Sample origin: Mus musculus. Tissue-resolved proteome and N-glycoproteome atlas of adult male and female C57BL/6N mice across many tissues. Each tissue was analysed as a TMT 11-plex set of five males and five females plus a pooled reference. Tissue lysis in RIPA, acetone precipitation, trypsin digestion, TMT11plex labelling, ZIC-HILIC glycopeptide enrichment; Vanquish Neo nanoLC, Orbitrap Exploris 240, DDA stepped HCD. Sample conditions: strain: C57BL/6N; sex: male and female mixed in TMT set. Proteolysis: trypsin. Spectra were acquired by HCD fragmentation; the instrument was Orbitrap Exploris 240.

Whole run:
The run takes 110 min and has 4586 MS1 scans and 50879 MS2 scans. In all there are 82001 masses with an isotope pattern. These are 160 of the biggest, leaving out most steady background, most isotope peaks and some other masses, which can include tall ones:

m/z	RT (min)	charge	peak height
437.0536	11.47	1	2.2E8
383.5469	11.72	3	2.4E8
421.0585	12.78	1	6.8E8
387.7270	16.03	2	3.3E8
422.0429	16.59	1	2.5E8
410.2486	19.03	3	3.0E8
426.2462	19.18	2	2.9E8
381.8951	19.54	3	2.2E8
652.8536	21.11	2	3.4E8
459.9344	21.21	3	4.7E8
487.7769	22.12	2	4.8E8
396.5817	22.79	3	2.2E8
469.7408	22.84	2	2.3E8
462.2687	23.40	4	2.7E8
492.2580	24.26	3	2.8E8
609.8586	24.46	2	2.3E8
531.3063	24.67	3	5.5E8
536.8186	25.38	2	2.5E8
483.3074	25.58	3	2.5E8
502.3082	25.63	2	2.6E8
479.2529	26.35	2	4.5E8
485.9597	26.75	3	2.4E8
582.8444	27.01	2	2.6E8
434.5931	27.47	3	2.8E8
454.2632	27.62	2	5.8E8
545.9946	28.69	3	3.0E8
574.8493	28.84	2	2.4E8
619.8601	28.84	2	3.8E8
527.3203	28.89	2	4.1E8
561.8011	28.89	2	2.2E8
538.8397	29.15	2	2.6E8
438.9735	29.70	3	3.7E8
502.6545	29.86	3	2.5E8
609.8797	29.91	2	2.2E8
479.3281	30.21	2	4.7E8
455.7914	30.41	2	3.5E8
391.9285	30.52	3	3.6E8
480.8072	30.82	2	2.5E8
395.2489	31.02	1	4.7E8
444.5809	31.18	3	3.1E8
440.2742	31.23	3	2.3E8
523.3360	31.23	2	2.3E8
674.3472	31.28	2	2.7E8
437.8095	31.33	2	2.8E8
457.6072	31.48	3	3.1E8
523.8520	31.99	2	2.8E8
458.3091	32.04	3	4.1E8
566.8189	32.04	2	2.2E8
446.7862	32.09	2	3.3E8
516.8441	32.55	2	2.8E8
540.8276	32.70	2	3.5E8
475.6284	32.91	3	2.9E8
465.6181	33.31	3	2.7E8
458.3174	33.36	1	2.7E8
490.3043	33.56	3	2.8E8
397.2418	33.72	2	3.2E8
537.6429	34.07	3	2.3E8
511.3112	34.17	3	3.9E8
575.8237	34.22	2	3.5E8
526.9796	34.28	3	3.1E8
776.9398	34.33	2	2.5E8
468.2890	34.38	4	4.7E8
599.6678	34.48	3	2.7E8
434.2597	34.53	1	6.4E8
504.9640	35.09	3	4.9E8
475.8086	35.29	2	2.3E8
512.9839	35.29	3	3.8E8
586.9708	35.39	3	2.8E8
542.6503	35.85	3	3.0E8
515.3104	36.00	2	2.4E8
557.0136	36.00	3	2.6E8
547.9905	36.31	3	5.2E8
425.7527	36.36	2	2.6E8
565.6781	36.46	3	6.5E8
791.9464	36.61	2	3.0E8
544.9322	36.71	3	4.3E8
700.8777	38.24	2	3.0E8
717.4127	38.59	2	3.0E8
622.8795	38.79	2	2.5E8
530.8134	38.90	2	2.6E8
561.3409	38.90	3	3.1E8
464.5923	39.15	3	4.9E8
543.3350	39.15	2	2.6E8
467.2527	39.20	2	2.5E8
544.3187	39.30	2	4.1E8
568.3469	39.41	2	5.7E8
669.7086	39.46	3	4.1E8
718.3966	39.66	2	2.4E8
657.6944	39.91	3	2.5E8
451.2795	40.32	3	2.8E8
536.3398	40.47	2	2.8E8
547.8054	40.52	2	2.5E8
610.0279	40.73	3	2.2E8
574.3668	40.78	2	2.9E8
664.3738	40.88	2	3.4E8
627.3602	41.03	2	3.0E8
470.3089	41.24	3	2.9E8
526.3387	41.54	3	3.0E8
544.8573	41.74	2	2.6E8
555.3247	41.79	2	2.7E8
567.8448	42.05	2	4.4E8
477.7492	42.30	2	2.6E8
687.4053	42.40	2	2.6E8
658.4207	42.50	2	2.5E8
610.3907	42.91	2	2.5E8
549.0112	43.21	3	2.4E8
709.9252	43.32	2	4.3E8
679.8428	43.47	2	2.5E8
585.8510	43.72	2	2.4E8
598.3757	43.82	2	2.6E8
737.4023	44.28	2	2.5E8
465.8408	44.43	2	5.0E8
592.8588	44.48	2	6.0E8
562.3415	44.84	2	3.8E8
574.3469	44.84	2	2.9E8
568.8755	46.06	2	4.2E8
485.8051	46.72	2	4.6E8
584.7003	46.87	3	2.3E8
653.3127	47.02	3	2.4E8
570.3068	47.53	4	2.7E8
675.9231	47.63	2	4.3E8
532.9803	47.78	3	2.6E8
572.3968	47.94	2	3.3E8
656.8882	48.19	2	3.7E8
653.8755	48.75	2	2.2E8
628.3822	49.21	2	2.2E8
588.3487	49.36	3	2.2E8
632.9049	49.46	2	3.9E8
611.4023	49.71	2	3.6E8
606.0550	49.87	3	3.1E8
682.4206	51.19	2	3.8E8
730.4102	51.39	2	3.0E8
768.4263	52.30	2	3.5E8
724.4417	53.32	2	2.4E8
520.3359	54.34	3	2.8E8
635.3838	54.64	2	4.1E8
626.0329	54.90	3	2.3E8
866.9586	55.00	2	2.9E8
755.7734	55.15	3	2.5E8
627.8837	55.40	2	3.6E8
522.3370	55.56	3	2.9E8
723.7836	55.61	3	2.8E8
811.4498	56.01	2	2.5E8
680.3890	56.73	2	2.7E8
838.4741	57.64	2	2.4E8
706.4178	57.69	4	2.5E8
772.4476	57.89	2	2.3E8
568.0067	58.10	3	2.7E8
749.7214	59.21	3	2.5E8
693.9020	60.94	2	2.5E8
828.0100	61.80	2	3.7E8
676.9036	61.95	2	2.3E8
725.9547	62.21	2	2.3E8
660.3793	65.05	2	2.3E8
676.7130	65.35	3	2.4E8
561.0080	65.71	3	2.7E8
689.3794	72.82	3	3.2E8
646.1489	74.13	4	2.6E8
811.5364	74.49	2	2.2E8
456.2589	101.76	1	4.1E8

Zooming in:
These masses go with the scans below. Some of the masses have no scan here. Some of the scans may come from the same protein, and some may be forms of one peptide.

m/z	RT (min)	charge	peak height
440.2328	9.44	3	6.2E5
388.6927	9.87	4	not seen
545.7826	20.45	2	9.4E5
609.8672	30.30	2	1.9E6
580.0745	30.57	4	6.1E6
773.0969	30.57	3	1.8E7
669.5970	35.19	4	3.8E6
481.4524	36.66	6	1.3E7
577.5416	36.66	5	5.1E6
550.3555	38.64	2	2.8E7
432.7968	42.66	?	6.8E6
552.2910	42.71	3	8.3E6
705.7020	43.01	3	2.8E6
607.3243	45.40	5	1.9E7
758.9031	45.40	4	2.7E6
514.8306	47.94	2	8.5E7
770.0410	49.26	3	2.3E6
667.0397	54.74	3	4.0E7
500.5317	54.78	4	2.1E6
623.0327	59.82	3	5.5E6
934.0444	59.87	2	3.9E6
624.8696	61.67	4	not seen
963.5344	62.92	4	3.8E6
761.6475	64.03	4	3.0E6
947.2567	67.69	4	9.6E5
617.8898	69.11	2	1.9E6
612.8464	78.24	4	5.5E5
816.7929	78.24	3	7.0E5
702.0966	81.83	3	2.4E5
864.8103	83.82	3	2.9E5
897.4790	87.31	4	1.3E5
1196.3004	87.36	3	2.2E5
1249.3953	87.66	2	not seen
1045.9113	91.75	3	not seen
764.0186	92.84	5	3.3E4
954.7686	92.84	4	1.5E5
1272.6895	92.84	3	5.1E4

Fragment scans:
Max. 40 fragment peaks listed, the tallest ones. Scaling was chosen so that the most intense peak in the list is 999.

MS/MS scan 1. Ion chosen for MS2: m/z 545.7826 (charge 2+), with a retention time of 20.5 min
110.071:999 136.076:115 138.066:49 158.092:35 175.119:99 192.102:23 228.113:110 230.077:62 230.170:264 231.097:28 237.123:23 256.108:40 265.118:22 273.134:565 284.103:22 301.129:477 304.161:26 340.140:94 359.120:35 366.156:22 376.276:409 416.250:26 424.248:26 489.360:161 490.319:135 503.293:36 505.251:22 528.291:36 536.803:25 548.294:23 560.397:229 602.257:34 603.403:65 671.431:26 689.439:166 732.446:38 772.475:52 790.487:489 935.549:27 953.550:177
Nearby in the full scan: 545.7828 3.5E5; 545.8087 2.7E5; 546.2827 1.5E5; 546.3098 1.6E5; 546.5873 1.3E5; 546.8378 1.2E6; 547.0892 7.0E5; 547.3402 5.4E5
Peptide matches:
1. NDEELNK[TMT6plex]: leaning
Fragment assignments:
376.28: y_1
230.17: cleaved tag
490.32: y_2
603.40: y_3
230.08: b_2
732.45: y_4
359.12: b_3

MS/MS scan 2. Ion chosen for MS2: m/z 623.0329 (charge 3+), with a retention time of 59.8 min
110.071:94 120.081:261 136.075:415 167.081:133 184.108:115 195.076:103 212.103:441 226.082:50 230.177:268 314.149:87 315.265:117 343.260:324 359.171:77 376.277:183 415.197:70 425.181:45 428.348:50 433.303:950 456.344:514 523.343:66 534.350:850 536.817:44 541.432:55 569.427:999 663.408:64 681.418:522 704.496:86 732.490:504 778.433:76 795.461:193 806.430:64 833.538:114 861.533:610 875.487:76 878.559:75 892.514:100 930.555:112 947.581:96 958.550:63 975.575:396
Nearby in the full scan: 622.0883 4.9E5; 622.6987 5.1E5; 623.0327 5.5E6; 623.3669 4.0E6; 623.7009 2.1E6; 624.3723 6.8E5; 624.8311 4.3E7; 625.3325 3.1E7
Peptide matches:
1. [TMT6plex]-IILYENPNFTGK[TMT6plex]: fairly confident
Fragment assignments:
569.43: b_3
433.30: y_2
534.35: y_3
861.53: b_5
681.42: y_4
456.34: b_2
732.49: b_4
212.10: int NP
136.08: imm. Y
975.58: b_6
343.26: b_1
120.08: imm. F
795.46: y_5
376.28: y_1
315.27: a_1
184.11: int NP-CO
833.54: a_5
892.51: y_6
947.58: a_6
704.50: a_4
359.17: int PNF
875.49: y_6-NH3
778.43: y_5-NH3
663.41: y_4-H2O
958.55: b_6-NH3
541.43: a_3
428.35: a_2

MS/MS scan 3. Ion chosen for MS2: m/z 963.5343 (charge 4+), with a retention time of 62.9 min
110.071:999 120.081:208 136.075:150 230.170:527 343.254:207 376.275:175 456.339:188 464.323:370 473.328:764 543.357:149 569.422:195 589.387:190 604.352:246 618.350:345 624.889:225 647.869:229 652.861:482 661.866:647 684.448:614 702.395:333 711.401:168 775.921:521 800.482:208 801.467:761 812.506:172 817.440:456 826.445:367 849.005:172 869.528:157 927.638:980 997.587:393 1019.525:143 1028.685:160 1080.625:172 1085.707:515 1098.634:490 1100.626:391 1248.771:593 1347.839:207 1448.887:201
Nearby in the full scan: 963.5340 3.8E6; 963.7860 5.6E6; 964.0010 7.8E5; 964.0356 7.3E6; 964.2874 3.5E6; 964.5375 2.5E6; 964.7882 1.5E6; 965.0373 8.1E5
Peptide matches:
1. [TMT6plex]-ILLDQGQTHSVETPYGSVTFTVYGTPK[TMT6plex]PK[TMT6plex]: confident
Fragment assignments:
110.07: imm. H
927.64: y_4
473.33: y_2
661.87: b_10^2
684.45: b_4
1248.77: y_7
230.17: cleaved tag
775.92: b_12^2
1085.71: y_6
1098.63: b_8
652.86: b_10-H2O^2
817.44: b_13-H2O^2
997.59: b_7
1100.63: y_16^2
464.32: y_4^2
826.45: b_13^2
618.35: b_9^2
702.40: b_11-H2O^2
624.89: y_7^2
120.08: imm. F
1347.84: y_8
343.25: b_1
1448.89: y_9
569.42: b_3
456.34: b_2
376.28: y_1
812.51: b_5
849.01: y_11^2
1080.63: b_8-H2O
711.40: b_11^2
1028.69: y_5
869.53: b_6
136.08: imm. Y
543.36: y_6^2
1019.53: b_17-H2O^2

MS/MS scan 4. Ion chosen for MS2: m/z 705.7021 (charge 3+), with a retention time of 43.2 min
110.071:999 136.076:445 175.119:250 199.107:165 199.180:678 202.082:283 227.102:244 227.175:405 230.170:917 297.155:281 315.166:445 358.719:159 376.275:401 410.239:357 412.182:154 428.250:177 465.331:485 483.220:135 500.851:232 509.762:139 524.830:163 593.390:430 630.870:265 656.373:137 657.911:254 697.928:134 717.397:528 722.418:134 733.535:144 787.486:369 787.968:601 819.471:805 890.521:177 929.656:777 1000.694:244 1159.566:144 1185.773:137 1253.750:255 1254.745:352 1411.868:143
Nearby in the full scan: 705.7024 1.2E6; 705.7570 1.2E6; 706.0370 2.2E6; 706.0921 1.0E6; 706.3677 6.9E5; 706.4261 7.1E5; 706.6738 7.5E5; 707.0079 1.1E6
Peptide matches:
1. [Acetyl]-TTK[TMT6plex]DPESEHPSVTLFR: fairly confident
Fragment assignments:
110.07: imm. H
230.17: cleaved tag
819.47: y_7
717.40: b_4
410.24: y_7^2
175.12: y_1
227.10: b_2-H2O
1159.57: b_8
722.42: y_6

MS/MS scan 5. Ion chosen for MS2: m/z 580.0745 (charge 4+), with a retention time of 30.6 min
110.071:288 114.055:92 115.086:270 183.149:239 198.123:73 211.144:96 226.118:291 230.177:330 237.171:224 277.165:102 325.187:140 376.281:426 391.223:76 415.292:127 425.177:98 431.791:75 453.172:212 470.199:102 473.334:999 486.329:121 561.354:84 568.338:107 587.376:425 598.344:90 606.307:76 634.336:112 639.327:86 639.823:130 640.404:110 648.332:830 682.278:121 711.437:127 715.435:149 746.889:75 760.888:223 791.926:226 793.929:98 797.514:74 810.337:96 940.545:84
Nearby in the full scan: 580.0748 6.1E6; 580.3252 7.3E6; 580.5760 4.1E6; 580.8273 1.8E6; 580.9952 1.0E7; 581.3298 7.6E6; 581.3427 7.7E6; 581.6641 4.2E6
Peptide matches:
1. [Acetyl]-ASDHQTQAGK[TMT6plex]PQPLNPK[TMT6plex]: confident
Fragment assignments:
473.33: y_2
648.33: b_10^2
376.28: y_1
587.38: y_3
226.12: int PQ
110.07: imm. H
183.15: int PL-CO
237.17: y_2^2
760.89: b_12^2
453.17: b_4
325.19: int PLN
639.82: b_10-NH3^2
682.28: b_6
640.40: int GK[TMT6plex]PQ
425.18: a_4
810.34: b_7
211.14: int PL
114.06: b_1
639.33: b_10-H2O^2
797.51: y_5
198.12: int PQ-CO

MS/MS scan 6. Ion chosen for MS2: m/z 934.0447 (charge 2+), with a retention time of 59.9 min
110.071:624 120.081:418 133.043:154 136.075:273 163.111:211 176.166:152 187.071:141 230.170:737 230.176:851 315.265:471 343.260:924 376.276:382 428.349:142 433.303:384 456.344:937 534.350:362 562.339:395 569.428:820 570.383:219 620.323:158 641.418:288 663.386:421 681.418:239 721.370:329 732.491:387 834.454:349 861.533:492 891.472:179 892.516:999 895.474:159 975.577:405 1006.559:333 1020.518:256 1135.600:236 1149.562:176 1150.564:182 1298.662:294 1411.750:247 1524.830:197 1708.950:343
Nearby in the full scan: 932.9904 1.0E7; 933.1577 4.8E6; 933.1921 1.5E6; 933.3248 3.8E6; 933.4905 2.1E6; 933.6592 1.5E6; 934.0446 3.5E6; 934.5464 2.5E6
Same neutral mass as scan 2, in a different charge state and at about the same time. Shared peaks include that scan's b_4, b_5, b_6, y_1, y_2, y_3, y_4 and y_6.
Peptide matches:
1. [TMT6plex]-IILYENPNFTGK[TMT6plex]: fairly confident
Fragment assignments:
892.52: y_6
456.34: b_2
343.26: b_1
569.43: b_3
230.17: cleaved tag
861.53: b_5
315.27: a_1
120.08: imm. F
975.58: b_6
732.49: b_4
433.30: y_2
376.28: y_1
534.35: y_3
1006.56: y_7
1298.66: y_9
136.08: imm. Y
1411.75: y_10
681.42: y_4
1135.60: y_8
1524.83: y_11
428.35: a_2

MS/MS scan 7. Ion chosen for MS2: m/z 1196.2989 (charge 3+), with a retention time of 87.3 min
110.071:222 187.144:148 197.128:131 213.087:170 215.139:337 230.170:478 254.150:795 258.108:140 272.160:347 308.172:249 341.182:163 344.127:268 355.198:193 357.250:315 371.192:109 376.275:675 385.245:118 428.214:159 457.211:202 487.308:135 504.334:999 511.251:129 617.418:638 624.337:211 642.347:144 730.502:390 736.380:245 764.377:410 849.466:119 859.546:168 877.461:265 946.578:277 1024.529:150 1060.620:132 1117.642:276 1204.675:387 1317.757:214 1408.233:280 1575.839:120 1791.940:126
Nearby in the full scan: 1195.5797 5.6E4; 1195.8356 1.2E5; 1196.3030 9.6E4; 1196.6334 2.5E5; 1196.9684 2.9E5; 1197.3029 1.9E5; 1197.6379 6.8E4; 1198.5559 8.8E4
Peptide matches:
1. LTGLTSSIPDMILGHLFSQEELSGNSELIQK[TMT6plex]: fairly confident
Fragment assignments:
504.33: y_2
254.15: b_3-H2O
376.28: y_1
617.42: y_3
230.17: cleaved tag
730.50: y_4
1204.68: y_9
272.16: b_3
215.14: b_2
357.25: a_4
946.58: y_6
1117.64: y_8
344.13: int PDM
308.17: int LGH
110.07: imm. H
1317.76: y_10
457.21: int IPDM
213.09: int PD
859.55: y_5
187.14: a_2
642.35: b_7-H2O
258.11: int QE
487.31: y_2-NH3
1060.62: y_7
197.13: b_2-H2O
1575.84: y_12
385.25: b_4

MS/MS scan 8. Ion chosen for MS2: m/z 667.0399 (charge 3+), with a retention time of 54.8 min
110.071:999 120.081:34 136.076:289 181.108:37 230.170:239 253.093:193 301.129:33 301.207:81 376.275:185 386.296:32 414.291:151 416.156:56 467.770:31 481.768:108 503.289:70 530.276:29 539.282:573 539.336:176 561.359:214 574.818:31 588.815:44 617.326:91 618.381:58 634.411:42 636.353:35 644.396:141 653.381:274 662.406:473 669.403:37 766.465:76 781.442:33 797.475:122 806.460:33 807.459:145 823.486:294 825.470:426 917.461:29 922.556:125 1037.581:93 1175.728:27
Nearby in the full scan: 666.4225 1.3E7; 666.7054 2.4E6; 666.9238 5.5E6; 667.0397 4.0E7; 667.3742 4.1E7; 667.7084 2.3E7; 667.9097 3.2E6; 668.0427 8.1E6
Peptide matches:
1. [TMT6plex]-AIFTYHDVGLNYK[TMT6plex]: confident
Fragment assignments:
110.07: imm. H
539.28: b_7^2
662.41: b_4
825.47: b_5
823.49: y_5
136.08: imm. Y
653.38: y_3
230.17: cleaved tag
561.36: b_3
253.09: int HD
376.28: y_1
539.34: y_2
414.29: b_2
807.46: b_5-H2O
644.40: b_4-H2O
922.56: y_6
797.48: a_5
481.77: b_6^2
1037.58: y_7
617.33: b_9^2
301.21: b_1
766.47: y_4
416.16: int YHD
588.82: b_8^2
634.41: a_4
636.35: y_3-NH3
120.08: imm. F
806.46: y_5-NH3
301.13: int YH
386.30: a_2
530.28: b_7-H2O^2

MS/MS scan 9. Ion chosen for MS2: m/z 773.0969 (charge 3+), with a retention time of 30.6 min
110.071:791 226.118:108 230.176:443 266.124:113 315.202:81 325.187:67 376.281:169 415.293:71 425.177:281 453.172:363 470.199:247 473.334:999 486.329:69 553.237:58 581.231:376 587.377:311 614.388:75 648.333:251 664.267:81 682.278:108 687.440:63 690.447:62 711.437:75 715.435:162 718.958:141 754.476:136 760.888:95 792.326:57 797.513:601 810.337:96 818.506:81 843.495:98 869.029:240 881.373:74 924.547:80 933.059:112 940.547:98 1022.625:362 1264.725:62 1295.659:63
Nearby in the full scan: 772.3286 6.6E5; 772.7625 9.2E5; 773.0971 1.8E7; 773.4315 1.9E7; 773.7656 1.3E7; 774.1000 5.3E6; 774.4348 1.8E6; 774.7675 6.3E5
The same neutral mass as scan 5, in a different charge state and at about the same time. The peaks in common include scan 5's b_6, b_7, b_10^2, b_12^2, y_1, y_2, y_3 and y_5.
Peptide matches:
1. [Acetyl]-ASDHQTQAGK[TMT6plex]PQPLNPK[TMT6plex]: confident
Fragment assignments:
473.33: y_2
110.07: imm. H
797.51: y_5
581.23: b_5
453.17: b_4
1022.63: y_7
587.38: y_3
425.18: a_4
648.33: b_10^2
869.03: y_12^2
376.28: y_1
718.96: y_9^2
754.48: y_10^2
266.12: int HQ
933.06: y_13^2
682.28: b_6
226.12: int PQ
810.34: b_7
760.89: b_12^2
818.51: y_11^2
664.27: b_6-H2O
924.55: y_13-NH3^2
614.39: int QAGK[TMT6plex]
881.37: b_8
486.33: int AGK[TMT6plex]
325.19: int PLN
1295.66: b_10
690.45: y_8^2
553.24: a_5
792.33: b_7-H2O

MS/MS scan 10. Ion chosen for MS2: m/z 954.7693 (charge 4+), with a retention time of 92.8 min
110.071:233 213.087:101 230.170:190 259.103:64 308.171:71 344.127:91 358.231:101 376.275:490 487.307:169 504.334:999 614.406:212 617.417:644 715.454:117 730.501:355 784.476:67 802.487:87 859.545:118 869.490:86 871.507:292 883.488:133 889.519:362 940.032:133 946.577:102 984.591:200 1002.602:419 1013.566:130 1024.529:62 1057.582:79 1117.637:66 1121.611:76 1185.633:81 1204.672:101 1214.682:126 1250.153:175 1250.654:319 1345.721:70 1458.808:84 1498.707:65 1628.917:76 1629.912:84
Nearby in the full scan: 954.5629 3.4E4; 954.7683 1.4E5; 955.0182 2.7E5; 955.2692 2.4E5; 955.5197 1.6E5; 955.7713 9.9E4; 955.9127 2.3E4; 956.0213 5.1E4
Relative to scan 7, this peptide measures about 229.17 Da heavier. Shared peaks include that scan's y_1, y_2, y_3, y_4, y_5, y_6, y_8 and y_9. Shifted by that mass: that scan's b_4 to 614.41.
Peptide matches:
1. [TMT6plex]-LTGLTSSIPDMILGHLFSQEELSGNSELIQK[TMT6plex]: confident
Fragment assignments:
504.33: y_2
617.42: y_3
376.28: y_1
1002.60: b_8
889.52: b_7
730.50: y_4
1250.65: b_21^2 13C
871.51: b_7-H2O
110.07: imm. H
614.41: b_4
984.59: b_8-H2O
230.17: cleaved tag
1250.15: b_21^2
487.31: y_2-NH3
883.49: b_15^2
940.03: b_16^2
1013.57: b_17^2
1214.68: b_10
859.55: y_5
715.45: b_5
946.58: y_6
213.09: int PD
1204.67: y_9
344.13: int PDM
802.49: b_6
1629.91: b_14 13C
1458.81: b_12
1185.63: b_20^2
1628.92: b_14
308.17: int LGH
1345.72: b_11
784.48: b_6-H2O
1117.64: y_8
259.10: int SGN

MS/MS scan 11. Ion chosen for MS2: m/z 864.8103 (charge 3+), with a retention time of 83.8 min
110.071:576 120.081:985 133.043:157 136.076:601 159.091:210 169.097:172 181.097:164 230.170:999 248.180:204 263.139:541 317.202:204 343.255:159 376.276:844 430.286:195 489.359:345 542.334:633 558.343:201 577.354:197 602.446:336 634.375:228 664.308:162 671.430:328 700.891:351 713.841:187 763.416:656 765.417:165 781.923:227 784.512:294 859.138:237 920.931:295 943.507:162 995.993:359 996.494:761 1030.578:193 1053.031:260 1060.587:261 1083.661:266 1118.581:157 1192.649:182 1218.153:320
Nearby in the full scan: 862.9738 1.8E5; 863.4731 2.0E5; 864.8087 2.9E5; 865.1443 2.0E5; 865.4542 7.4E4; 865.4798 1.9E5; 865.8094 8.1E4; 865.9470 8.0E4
Peptide matches:
1. [TMT6plex]-SLQLLMDRVDEMSQDIIK[TMT6plex]: confident
Fragment assignments:
230.17: cleaved tag
376.28: y_1
996.49: b_15^2 13C
995.99: b_15^2
700.89: b_10^2
489.36: y_2
602.45: y_3
671.43: b_4
784.51: b_5
859.14: precursor-NH3^3
634.38: b_9-H2O^2
781.92: y_11^2
317.20: b_1
558.34: b_3
430.29: b_2
1030.58: b_7
1192.65: y_8
765.42: b_11^2

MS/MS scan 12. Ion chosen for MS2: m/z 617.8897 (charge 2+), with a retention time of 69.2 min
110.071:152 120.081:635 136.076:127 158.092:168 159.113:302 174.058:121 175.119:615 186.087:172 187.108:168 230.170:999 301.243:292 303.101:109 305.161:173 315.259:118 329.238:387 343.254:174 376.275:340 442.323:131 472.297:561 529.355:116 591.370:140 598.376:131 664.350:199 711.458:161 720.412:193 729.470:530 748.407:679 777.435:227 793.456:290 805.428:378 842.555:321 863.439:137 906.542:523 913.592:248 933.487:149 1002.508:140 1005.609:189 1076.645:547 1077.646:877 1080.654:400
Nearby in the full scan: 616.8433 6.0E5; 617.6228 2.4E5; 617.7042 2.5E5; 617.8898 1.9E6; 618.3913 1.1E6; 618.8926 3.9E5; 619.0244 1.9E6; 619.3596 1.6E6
Peptide matches:
1. [TMT6plex]-VISSILAFR: confident
Fragment assignments:
230.17: cleaved tag
120.08: imm. F
175.12: y_1
729.47: b_5
906.54: y_8
329.24: b_1
842.56: b_6
301.24: a_1
793.46: y_7
913.59: b_7
305.16: y_2-NH3
158.09: y_1-NH3
711.46: b_5-H2O
442.32: b_2
598.38: b_4-H2O
529.36: b_3

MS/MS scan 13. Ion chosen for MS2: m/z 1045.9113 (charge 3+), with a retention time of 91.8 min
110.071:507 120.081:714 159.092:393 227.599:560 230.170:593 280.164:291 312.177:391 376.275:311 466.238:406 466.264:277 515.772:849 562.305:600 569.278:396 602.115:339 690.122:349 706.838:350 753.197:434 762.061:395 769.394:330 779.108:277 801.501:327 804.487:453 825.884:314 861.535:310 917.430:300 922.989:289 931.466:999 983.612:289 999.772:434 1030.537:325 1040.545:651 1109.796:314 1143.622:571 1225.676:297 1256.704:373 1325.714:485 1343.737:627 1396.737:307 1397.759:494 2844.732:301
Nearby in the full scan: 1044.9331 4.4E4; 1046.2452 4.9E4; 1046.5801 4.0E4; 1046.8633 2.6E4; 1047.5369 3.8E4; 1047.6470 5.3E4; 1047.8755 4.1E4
Peptide matches:
1. [TMT6plex]-SSASPTGNVLLSPLSVATALSALSLGAEHR: fairly confident
Fragment assignments:
931.47: b_8
1040.55: y_10
1343.74: b_12
562.31: b_4
230.17: cleaved tag
1143.62: b_10
110.07: imm. H
1325.71: y_13
569.28: y_5
312.18: y_2
1256.70: b_11
769.39: y_7
1030.54: b_9

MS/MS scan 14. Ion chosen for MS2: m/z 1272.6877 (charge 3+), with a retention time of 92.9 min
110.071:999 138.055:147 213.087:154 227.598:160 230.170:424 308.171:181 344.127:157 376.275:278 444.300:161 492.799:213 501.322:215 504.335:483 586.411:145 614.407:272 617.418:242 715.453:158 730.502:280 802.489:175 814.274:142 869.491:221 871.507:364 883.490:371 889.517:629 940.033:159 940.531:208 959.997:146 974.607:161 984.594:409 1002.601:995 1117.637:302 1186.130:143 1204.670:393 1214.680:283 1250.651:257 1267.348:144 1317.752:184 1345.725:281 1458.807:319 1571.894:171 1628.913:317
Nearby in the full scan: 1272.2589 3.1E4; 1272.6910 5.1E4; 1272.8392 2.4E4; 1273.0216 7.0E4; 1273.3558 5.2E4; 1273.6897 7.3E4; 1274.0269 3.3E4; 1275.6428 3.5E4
Same neutral mass as scan 10, at another charge and at about the same time. Recurring here: scan 10's b_15^2, b_16^2, y_1, y_2, y_3, y_4, y_8 and y_9.
Peptide matches:
1. [TMT6plex]-LTGLTSSIPDMILGHLFSQEELSGNSELIQK[TMT6plex]: confident
Fragment assignments:
110.07: imm. H
1002.60: b_8
889.52: b_7
504.34: y_2
230.17: cleaved tag
984.59: b_8-H2O
1204.67: y_9
883.49: b_15^2
871.51: b_7-H2O
1458.81: b_12
1628.91: b_14
1117.64: y_8
1214.68: b_10
1345.73: b_11
730.50: y_4
376.28: y_1
614.41: b_4
617.42: y_3
501.32: b_3
940.53: b_16^2 13C
1317.75: y_10
308.17: int LGH
802.49: b_6
1571.89: b_13
444.30: b_2
974.61: a_8
940.03: b_16^2
715.45: b_5
344.13: int PDM
213.09: int PD
586.41: a_4

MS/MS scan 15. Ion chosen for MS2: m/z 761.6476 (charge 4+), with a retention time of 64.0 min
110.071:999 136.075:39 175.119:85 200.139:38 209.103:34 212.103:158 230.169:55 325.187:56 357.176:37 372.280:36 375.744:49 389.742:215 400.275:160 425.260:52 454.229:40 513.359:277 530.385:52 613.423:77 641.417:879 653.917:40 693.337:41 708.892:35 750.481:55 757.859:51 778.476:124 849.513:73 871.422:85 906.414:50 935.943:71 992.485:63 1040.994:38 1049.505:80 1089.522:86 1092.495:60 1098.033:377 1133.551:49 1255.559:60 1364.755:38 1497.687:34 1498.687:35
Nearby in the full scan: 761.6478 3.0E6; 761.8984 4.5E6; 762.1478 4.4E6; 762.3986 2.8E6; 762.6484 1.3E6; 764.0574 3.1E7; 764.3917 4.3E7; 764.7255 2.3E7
Peptide matches:
1. [TMT6plex]-GIIQHAPNLENIELYWNSYNNRR: confident
Fragment assignments:
110.07: imm. H
641.42: b_4
1098.03: y_17^2
513.36: b_3
389.74: b_5^2
400.28: b_2
212.10: int PN
778.48: b_5
1089.52: y_17-NH3^2
175.12: y_1
871.42: y_13^2
1049.51: y_16^2
613.42: a_4
849.51: b_6
935.94: y_14^2
992.49: y_15^2
1255.56: y_9-NH3
1092.50: y_8-NH3
325.19: int PNL
230.17: cleaved tag
750.48: a_5
425.26: b_6^2
757.86: y_11^2
906.41: y_7-NH3
1133.55: y_18^2
693.34: y_10^2
454.23: int PNLE
136.08: imm. Y
1040.99: y_16-NH3^2
357.18: int NLE
372.28: a_2
708.89: b_11^2
1498.69: y_11-NH3 13C
209.10: int HA
1497.69: y_11-NH3

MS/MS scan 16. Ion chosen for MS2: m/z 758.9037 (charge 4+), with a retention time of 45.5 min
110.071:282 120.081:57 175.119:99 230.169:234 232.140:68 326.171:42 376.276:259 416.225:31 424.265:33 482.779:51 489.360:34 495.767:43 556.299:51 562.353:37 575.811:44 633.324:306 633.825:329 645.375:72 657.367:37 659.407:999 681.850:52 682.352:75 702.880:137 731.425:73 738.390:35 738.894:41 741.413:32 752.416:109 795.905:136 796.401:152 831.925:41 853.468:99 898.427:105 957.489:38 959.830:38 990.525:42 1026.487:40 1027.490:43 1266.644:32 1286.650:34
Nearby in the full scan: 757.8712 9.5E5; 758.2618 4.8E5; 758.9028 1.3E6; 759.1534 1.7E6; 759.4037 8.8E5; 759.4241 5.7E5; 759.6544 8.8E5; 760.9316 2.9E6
Peptide matches:
1. [TMT6plex]-K[TMT6plex]MEIVDDDVPSFHAHGYQEK[TMT6plex]: fairly confident
Fragment assignments:
110.07: imm. H
376.28: y_1
230.17: cleaved tag
702.88: b_8^2
752.42: b_9^2
853.47: y_5
645.38: b_7^2
120.08: imm. F
495.77: y_6^2
990.53: y_6
424.27: b_3^2

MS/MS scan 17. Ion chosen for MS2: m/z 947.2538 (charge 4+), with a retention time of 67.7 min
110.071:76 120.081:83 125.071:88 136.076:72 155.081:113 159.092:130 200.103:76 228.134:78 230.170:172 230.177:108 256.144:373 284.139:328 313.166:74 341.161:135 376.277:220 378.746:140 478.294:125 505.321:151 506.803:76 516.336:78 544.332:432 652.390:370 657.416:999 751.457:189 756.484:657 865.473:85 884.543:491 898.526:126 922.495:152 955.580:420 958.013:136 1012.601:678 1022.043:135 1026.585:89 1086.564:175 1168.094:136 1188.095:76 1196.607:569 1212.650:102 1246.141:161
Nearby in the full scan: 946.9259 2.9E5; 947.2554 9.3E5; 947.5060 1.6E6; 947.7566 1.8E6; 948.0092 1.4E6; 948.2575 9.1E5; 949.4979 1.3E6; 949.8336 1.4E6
Peptide matches:
1. [TMT6plex]-AGSVLVQAGPWVGYEQANC[Carbamidomethyl]K[TMT6plex]GEQFVFEK[TMT6plex]: confident
Fragment assignments:
657.42: b_5
1012.60: b_9
756.48: b_6
1196.61: y_16^2
884.54: b_7
544.33: b_4
955.58: b_8
256.14: int PW-CO
652.39: y_3
284.14: int PW
376.28: y_1
751.46: y_4
1086.56: y_14^2
230.17: cleaved tag
1246.14: y_17^2
922.50: y_11^2
505.32: y_2
1168.09: y_15^2
958.01: y_12^2
341.16: int GPW
1022.04: y_13^2
159.09: imm. W
898.53: y_5
155.08: int GP
1212.65: y_8
1026.59: y_6
865.47: y_10^2
120.08: imm. F
228.13: int VQ
516.34: a_4
1188.10: y_16-NH3^2
200.10: int QA
136.08: imm. Y

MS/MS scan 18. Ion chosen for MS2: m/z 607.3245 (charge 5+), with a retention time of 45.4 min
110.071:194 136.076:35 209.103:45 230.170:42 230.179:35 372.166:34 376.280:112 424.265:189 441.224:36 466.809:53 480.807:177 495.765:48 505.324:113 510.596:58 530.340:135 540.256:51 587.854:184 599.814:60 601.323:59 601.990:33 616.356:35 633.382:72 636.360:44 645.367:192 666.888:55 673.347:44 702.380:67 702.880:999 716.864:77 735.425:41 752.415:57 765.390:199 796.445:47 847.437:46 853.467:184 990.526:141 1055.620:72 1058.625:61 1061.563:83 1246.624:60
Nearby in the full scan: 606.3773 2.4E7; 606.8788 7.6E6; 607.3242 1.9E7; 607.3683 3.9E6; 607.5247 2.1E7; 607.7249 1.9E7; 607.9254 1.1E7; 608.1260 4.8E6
Same neutral mass as scan 16, in a different charge state and at about the same time. Recurring here: that scan's b_3^2, b_7^2, b_8^2, b_9^2, y_1, y_5, y_6 and y_6^2.
Peptide matches:
1. [TMT6plex]-K[TMT6plex]MEIVDDDVPSFHAHGYQEK[TMT6plex]: fairly confident
Fragment assignments:
702.88: b_8^2
765.39: y_11^2
110.07: imm. H
645.37: b_7^2
424.27: b_3^2
853.47: y_5
587.85: b_6^2
480.81: b_4^2
990.53: y_6
530.34: b_5^2
505.32: y_2
376.28: y_1
1061.56: y_7
716.86: y_10^2
633.38: y_3
599.81: y_8^2
510.60: y_11^3
752.42: b_9^2
540.26: int PSFHA
495.77: y_6^2
796.45: y_4
209.10: int HA
673.35: y_9^2
636.36: b_7-H2O^2
230.17: cleaved tag
616.36: y_3-NH3
136.08: imm. Y
372.17: int SFH

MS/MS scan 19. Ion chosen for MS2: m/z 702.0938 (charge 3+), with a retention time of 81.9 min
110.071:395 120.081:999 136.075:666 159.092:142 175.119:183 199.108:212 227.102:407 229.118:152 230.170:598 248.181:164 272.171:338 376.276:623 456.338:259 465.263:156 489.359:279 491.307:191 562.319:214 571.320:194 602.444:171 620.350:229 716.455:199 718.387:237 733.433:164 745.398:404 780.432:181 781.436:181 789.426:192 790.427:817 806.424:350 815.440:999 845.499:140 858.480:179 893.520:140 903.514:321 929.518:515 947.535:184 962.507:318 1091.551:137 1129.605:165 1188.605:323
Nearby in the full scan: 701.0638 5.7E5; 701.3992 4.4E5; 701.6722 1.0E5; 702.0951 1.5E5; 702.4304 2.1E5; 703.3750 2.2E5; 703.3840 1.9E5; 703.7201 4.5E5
Peptide matches:
1. [TMT6plex]-LLPYEQSSLLELIK[TMT6plex]: fairly confident
Fragment assignments:
136.08: imm. Y
376.28: y_1
230.17: cleaved tag
489.36: y_2
456.34: b_2
716.46: b_4
602.44: y_3
1129.61: b_8-H2O
845.50: b_5

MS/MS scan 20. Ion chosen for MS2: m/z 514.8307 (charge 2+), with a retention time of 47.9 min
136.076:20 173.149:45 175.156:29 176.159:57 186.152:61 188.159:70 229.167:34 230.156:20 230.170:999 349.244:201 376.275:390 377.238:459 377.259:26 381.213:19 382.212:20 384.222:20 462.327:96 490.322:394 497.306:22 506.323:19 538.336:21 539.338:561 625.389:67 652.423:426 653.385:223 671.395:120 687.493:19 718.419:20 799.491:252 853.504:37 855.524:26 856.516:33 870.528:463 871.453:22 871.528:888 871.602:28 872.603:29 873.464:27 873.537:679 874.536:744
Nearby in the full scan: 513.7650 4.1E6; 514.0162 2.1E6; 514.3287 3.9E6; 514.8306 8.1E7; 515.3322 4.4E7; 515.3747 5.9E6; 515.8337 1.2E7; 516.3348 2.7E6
Peptide matches: no reliable match

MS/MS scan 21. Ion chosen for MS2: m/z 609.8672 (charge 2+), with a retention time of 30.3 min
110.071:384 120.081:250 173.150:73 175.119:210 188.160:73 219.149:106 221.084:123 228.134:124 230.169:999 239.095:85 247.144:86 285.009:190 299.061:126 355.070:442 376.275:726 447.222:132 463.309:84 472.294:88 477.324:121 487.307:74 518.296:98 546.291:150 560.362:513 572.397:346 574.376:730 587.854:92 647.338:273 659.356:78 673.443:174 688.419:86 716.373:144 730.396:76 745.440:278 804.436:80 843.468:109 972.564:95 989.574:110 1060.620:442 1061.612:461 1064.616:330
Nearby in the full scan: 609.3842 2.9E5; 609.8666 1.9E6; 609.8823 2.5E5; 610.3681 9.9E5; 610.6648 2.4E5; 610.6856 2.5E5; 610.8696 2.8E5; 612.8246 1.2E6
Peptide matches:
1. [TMT6plex]-GC[Carbamidomethyl]VTPVK[TMT6plex]: fairly confident
Fragment assignments:
230.17: cleaved tag
376.28: y_1
572.40: y_3
647.34: b_4
673.44: y_4
546.29: b_3
447.22: b_2
518.30: a_3

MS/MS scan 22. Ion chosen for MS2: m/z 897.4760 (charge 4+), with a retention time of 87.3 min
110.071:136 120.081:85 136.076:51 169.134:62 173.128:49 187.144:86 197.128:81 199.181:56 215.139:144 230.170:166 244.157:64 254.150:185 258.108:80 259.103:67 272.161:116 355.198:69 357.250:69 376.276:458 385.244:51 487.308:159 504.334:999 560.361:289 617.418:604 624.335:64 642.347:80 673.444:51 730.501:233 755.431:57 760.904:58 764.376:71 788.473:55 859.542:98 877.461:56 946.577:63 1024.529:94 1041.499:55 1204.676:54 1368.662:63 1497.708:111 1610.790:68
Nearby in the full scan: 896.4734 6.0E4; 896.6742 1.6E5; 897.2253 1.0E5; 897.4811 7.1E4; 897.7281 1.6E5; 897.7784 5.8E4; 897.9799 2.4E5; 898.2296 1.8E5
The same neutral mass as scan 7, in a different charge state and at about the same time. The peaks in common include scan 7's b_4, y_1, y_2, y_3, y_4, y_5, y_6 and y_9.
Peptide matches:
1. LTGLTSSIPDMILGHLFSQEELSGNSELIQK[TMT6plex]: fairly confident
Fragment assignments:
504.33: y_2
617.42: y_3
376.28: y_1
730.50: y_4
254.15: b_3-H2O
230.17: cleaved tag
487.31: y_2-NH3
215.14: b_2
110.07: imm. H
272.16: b_3
859.54: y_5
187.14: a_2
120.08: imm. F
197.13: b_2-H2O
258.11: int QE
642.35: b_7-H2O
357.25: a_4
259.10: int SGN
244.16: y_2-NH3^2
946.58: y_6
755.43: b_8-H2O
1204.68: y_9
385.24: b_4

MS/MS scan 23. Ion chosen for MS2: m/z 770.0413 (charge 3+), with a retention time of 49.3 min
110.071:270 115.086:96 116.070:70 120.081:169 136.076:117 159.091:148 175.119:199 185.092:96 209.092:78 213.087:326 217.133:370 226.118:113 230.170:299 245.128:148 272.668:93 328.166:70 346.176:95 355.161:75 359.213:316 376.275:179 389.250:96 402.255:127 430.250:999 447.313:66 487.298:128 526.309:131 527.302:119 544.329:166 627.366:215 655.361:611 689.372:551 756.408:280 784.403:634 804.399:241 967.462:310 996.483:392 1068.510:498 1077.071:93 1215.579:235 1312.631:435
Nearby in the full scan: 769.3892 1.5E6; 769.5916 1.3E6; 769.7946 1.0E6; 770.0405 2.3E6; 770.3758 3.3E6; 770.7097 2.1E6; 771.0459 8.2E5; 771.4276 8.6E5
Peptide matches:
1. [TMT6plex]-EAPQEPDPFTYDYHTLR: confident
Fragment assignments:
430.25: b_2
784.40: b_5
655.36: b_4
689.37: y_5
1068.51: y_8
1312.63: y_10
996.48: b_7
217.13: int PF-CO
213.09: int PD
359.21: b_1
967.46: y_7
230.17: cleaved tag
756.41: a_5
110.07: imm. H
804.40: y_6
1215.58: y_9
627.37: a_4
175.12: y_1
120.08: imm. F
245.13: int PF
526.31: y_4
402.26: a_2
527.30: b_3
136.08: imm. Y
226.12: int PQ
185.09: int PD-CO
389.25: y_3
346.18: int PFT
355.16: int PQE
328.17: int PFT-H2O

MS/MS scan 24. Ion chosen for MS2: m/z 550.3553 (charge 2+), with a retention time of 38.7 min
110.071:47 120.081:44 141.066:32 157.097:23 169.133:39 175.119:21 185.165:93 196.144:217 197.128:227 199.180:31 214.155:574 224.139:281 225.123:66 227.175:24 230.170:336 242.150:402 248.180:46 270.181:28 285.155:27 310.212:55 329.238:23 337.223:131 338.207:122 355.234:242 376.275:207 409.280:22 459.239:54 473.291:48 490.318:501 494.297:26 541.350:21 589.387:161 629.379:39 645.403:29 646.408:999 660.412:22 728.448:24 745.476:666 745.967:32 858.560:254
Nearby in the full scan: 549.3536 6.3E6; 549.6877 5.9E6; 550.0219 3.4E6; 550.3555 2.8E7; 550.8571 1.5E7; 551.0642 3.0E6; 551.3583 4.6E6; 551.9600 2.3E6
Peptide matches: unknown

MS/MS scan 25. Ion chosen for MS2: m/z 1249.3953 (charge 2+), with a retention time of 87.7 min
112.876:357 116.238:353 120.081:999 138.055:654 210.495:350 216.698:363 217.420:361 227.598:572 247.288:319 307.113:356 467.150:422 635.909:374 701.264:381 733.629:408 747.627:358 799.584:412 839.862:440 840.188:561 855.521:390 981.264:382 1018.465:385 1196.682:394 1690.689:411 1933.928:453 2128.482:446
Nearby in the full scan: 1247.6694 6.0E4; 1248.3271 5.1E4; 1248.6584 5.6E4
Peptide matches: not identified

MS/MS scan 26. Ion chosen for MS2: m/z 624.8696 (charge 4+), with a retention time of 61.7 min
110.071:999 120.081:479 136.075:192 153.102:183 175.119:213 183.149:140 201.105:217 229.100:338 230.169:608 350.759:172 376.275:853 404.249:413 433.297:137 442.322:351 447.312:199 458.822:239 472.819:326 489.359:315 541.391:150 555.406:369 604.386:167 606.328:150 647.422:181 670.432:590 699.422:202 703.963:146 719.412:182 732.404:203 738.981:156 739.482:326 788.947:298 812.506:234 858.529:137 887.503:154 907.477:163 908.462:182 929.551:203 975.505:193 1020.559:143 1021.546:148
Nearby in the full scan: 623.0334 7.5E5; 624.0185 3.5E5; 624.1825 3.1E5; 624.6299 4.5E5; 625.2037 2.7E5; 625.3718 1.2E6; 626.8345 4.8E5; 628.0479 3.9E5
Peptide matches:
1. [TMT6plex]-IVVEHIIMK[TMT6plex]PSC[Carbamidomethyl]PLFVR: confident
Fragment assignments:
110.07: imm. H
230.17: cleaved tag
670.43: b_4
120.08: imm. F
404.25: b_5^2
442.32: b_2
788.95: y_11^2
175.12: y_1
732.40: y_10^2
975.51: y_8
541.39: b_3

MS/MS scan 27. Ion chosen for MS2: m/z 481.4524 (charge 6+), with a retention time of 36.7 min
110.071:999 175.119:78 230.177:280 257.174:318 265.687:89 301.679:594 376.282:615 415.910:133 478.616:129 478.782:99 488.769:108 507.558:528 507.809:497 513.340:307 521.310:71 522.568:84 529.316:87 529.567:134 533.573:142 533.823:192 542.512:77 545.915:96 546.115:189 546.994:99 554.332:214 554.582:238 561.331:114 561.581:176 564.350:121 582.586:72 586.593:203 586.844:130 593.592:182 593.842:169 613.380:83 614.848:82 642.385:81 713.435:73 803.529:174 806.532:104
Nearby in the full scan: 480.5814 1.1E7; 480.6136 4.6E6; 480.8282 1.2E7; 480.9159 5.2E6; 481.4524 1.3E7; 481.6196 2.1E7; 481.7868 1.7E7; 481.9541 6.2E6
Peptide matches:
1. [TMT6plex]-RTDSLSSLRPIK[TMT6plex]VDSQEHK[TMT6plex]: fairly confident
Fragment assignments:
110.07: imm. H
376.28: y_1
301.68: b_3^2
257.17: y_2^2
513.34: y_2
415.91: b_9^3
478.62: precursor-NH3^6
488.77: b_7^2
546.99: y_10^3
478.78: precursor-NH3^6 13C
614.85: b_9-NH3^2
642.39: y_3

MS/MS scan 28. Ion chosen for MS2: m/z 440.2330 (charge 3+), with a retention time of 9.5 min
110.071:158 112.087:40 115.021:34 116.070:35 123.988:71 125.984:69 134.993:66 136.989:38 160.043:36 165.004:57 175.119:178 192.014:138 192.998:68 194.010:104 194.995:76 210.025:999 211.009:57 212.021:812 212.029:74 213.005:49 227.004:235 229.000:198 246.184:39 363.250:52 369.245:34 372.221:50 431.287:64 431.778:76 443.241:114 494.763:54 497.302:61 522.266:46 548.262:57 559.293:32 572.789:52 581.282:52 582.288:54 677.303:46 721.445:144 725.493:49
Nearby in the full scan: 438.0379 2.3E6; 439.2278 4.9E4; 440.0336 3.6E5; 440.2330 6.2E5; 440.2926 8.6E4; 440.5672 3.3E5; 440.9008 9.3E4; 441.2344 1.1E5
Peptide matches:
1. [TMT6plex]-RQQENMQR: fairly confident
Fragment assignments:
175.12: y_1
443.24: b_5^2
497.30: b_2-NH3
548.26: y_4
572.79: b_7^2
677.30: y_5
112.09: imm. R-NH3

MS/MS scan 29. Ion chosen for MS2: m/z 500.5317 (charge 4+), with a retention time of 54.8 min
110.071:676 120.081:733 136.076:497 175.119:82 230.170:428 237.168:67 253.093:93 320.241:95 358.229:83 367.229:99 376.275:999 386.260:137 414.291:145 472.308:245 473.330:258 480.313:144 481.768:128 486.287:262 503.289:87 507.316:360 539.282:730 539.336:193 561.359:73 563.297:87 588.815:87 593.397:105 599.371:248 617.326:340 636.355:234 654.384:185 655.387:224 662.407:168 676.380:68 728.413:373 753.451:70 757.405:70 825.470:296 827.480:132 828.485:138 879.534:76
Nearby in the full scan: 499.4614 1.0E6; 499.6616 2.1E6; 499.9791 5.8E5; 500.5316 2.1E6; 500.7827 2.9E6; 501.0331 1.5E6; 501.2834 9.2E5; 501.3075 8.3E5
The same neutral mass as scan 8, at another charge and at about the same time. Shared peaks include that scan's b_4, b_5, b_6^2, b_7^2, b_8^2, b_9^2, y_1 and y_2.
Peptide matches:
1. [TMT6plex]-AIFTYHDVGLNYK[TMT6plex]: confident
Fragment assignments:
376.28: y_1
120.08: imm. F
539.28: b_7^2
110.07: imm. H
136.08: imm. Y
230.17: cleaved tag
617.33: b_9^2
825.47: b_5
636.36: y_3-NH3
539.34: y_2
662.41: b_4
414.29: b_2
481.77: b_6^2
253.09: int HD
588.82: b_8^2
561.36: b_3

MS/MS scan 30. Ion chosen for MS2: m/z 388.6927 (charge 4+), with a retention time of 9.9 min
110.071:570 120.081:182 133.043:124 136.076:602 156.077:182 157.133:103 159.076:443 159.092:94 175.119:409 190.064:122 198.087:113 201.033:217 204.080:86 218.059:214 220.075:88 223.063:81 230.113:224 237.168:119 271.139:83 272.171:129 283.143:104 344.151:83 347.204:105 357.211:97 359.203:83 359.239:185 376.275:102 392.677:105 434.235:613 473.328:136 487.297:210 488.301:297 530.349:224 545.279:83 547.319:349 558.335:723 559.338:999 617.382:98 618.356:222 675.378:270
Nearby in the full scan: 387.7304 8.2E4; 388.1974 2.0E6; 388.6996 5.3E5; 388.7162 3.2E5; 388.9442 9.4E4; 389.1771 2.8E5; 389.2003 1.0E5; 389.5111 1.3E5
Peptide matches:
1. [TMT6plex]-HGHDHGHWSPR: fairly confident
Fragment assignments:
110.07: imm. H
175.12: y_1
272.17: y_2
159.09: imm. W
359.20: y_3
545.28: y_4

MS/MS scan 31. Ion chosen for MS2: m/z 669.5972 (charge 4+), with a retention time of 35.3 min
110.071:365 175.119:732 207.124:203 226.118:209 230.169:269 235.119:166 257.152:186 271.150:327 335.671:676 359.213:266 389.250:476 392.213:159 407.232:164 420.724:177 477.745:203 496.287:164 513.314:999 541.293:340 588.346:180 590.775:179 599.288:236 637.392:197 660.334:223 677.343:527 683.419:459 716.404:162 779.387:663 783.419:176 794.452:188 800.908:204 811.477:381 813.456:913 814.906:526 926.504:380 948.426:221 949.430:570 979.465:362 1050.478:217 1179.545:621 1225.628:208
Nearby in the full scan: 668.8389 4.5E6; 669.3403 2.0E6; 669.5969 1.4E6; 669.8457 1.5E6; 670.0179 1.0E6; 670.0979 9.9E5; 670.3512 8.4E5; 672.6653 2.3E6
Peptide matches:
1. [TMT6plex]-GDYK[TMT6plex]DNSDFGAPHPQVQSVR: fairly confident
Fragment assignments:
813.46: y_7
175.12: y_1
779.39: b_10^2
677.34: b_8^2
814.91: b_11^2
110.07: imm. H
230.17: cleaved tag
226.12: int GAP
588.35: y_5
407.23: y_7^2
716.40: y_6

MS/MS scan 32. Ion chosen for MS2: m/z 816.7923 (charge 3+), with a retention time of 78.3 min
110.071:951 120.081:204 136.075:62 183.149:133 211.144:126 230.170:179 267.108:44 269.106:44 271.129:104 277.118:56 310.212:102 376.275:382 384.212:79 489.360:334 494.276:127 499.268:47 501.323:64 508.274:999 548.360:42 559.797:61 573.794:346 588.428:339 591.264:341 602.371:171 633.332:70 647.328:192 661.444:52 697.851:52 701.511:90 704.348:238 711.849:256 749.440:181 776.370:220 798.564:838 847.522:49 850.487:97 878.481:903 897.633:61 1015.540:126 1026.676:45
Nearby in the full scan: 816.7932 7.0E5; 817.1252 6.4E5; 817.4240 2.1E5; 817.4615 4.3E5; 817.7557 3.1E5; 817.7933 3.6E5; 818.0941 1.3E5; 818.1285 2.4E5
Peptide matches:
1. [TMT6plex]-ASITFEHMFEEVPIVIK[TMT6plex]: confident
Fragment assignments:
508.27: b_7^2
110.07: imm. H
878.48: b_6
798.56: y_5
376.28: y_1
573.79: b_8^2
588.43: y_3
489.36: y_2
711.85: b_10^2
776.37: b_11^2
120.08: imm. F
647.33: b_9^2
749.44: b_5
230.17: cleaved tag
602.37: b_4
183.15: int PI-CO
211.14: int PI
1015.54: b_7
310.21: int VPI
850.49: a_6
701.51: y_4
501.32: b_3
897.63: y_6
277.12: int FE
499.27: b_7-H2O^2
1026.68: y_7
267.11: int EH
269.11: int HM

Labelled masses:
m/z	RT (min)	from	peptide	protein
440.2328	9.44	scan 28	[TMT6plex]-RQQENMQR	Eif3h
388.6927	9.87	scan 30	[TMT6plex]-HGHDHGHWSPR	Kng1
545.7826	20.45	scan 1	NDEELNK[TMT6plex] (uncertain)	H2ac4 (or a close relative), if the peptide is right
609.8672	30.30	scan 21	[TMT6plex]-GC[Carbamidomethyl]VTPVK[TMT6plex]	Ctsl (or a close relative)
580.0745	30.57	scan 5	[Acetyl]-ASDHQTQAGK[TMT6plex]PQPLNPK[TMT6plex]	Crybb2
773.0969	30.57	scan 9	[Acetyl]-ASDHQTQAGK[TMT6plex]PQPLNPK[TMT6plex]	Crybb2
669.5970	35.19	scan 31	[TMT6plex]-GDYK[TMT6plex]DNSDFGAPHPQVQSVR	Crybb2
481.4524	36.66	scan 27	[TMT6plex]-RTDSLSSLRPIK[TMT6plex]VDSQEHK[TMT6plex]	Crybb2
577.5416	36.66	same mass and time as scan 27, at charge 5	[TMT6plex]-RTDSLSSLRPIK[TMT6plex]VDSQEHK[TMT6plex]	Crybb2
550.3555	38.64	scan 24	unassigned	-
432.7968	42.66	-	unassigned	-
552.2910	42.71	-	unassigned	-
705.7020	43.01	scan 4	[Acetyl]-TTK[TMT6plex]DPESEHPSVTLFR	Acy1
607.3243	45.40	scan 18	[TMT6plex]-K[TMT6plex]MEIVDDDVPSFHAHGYQEK[TMT6plex]	Crybb2
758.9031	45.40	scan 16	[TMT6plex]-K[TMT6plex]MEIVDDDVPSFHAHGYQEK[TMT6plex]	Crybb2
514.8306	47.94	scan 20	unassigned	-
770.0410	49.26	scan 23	[TMT6plex]-EAPQEPDPFTYDYHTLR	Fxyd1
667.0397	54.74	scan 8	[TMT6plex]-AIFTYHDVGLNYK[TMT6plex]	Ndrg2
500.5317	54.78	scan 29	[TMT6plex]-AIFTYHDVGLNYK[TMT6plex]	Ndrg2
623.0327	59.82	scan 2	[TMT6plex]-IILYENPNFTGK[TMT6plex]	Crybb2
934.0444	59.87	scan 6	[TMT6plex]-IILYENPNFTGK[TMT6plex]	Crybb2
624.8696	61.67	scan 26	[TMT6plex]-IVVEHIIMK[TMT6plex]PSC[Carbamidomethyl]PLFVR	Tmem33
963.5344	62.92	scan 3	[TMT6plex]-ILLDQGQTHSVETPYGSVTFTVYGTPK[TMT6plex]PK[TMT6plex]	Ndrg2
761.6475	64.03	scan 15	[TMT6plex]-GIIQHAPNLENIELYWNSYNNRR	Ndrg2
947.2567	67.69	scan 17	[TMT6plex]-AGSVLVQAGPWVGYEQANC[Carbamidomethyl]K[TMT6plex]GEQFVFEK[TMT6plex]	Crybb2
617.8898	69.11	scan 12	[TMT6plex]-VISSILAFR	Acy1
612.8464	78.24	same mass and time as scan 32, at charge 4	[TMT6plex]-ASITFEHMFEEVPIVIK[TMT6plex]	Eif3h
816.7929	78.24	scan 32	[TMT6plex]-ASITFEHMFEEVPIVIK[TMT6plex]	Eif3h
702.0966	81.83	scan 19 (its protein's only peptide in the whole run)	[TMT6plex]-LLPYEQSSLLELIK[TMT6plex]	Washc4 (rests on one peptide)
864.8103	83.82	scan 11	[TMT6plex]-SLQLLMDRVDEMSQDIIK[TMT6plex]	Eif3h
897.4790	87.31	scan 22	LTGLTSSIPDMILGHLFSQEELSGNSELIQK[TMT6plex]	Ndrg2
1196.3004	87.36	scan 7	LTGLTSSIPDMILGHLFSQEELSGNSELIQK[TMT6plex]	Ndrg2
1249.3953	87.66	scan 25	unassigned	-
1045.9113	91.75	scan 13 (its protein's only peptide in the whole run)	[TMT6plex]-SSASPTGNVLLSPLSVATALSALSLGAEHR	Serpinf1 (rests on one peptide)
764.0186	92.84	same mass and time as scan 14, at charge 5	[TMT6plex]-LTGLTSSIPDMILGHLFSQEELSGNSELIQK[TMT6plex]	Ndrg2
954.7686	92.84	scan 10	[TMT6plex]-LTGLTSSIPDMILGHLFSQEELSGNSELIQK[TMT6plex]	Ndrg2
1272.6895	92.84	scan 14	[TMT6plex]-LTGLTSSIPDMILGHLFSQEELSGNSELIQK[TMT6plex]	Ndrg2

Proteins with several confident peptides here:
- Scans 2, 5, 6, 9, 16, 17, 18, 27 and 31: 6 peptides of Beta-crystallin B2 (Crybb2, P62696). These scans cover residues 2-18, 49-76, 90-140 and 169-188 of its 205 residues.
- Scans 3, 7, 8, 10, 14, 15, 22 and 29: 4 peptides of Protein NDRG2 (Ndrg2, Q9QYG0). These scans cover residues 33-61, 64-76, 186-216 and 219-241 of its 371 residues.
- Scans 4 and 12: 2 peptides of Aminoacylase-1 (Acy1, Q99JW2). These scans cover residues 2-17 and 222-230 of its 408 residues.
- Scans 11, 28 and 32: 3 peptides of Eukaryotic translation initiation factor 3 subunit H (Eif3h, Q91WK2). These scans cover residues 190-206, 242-259 and 281-288 of its 352 residues.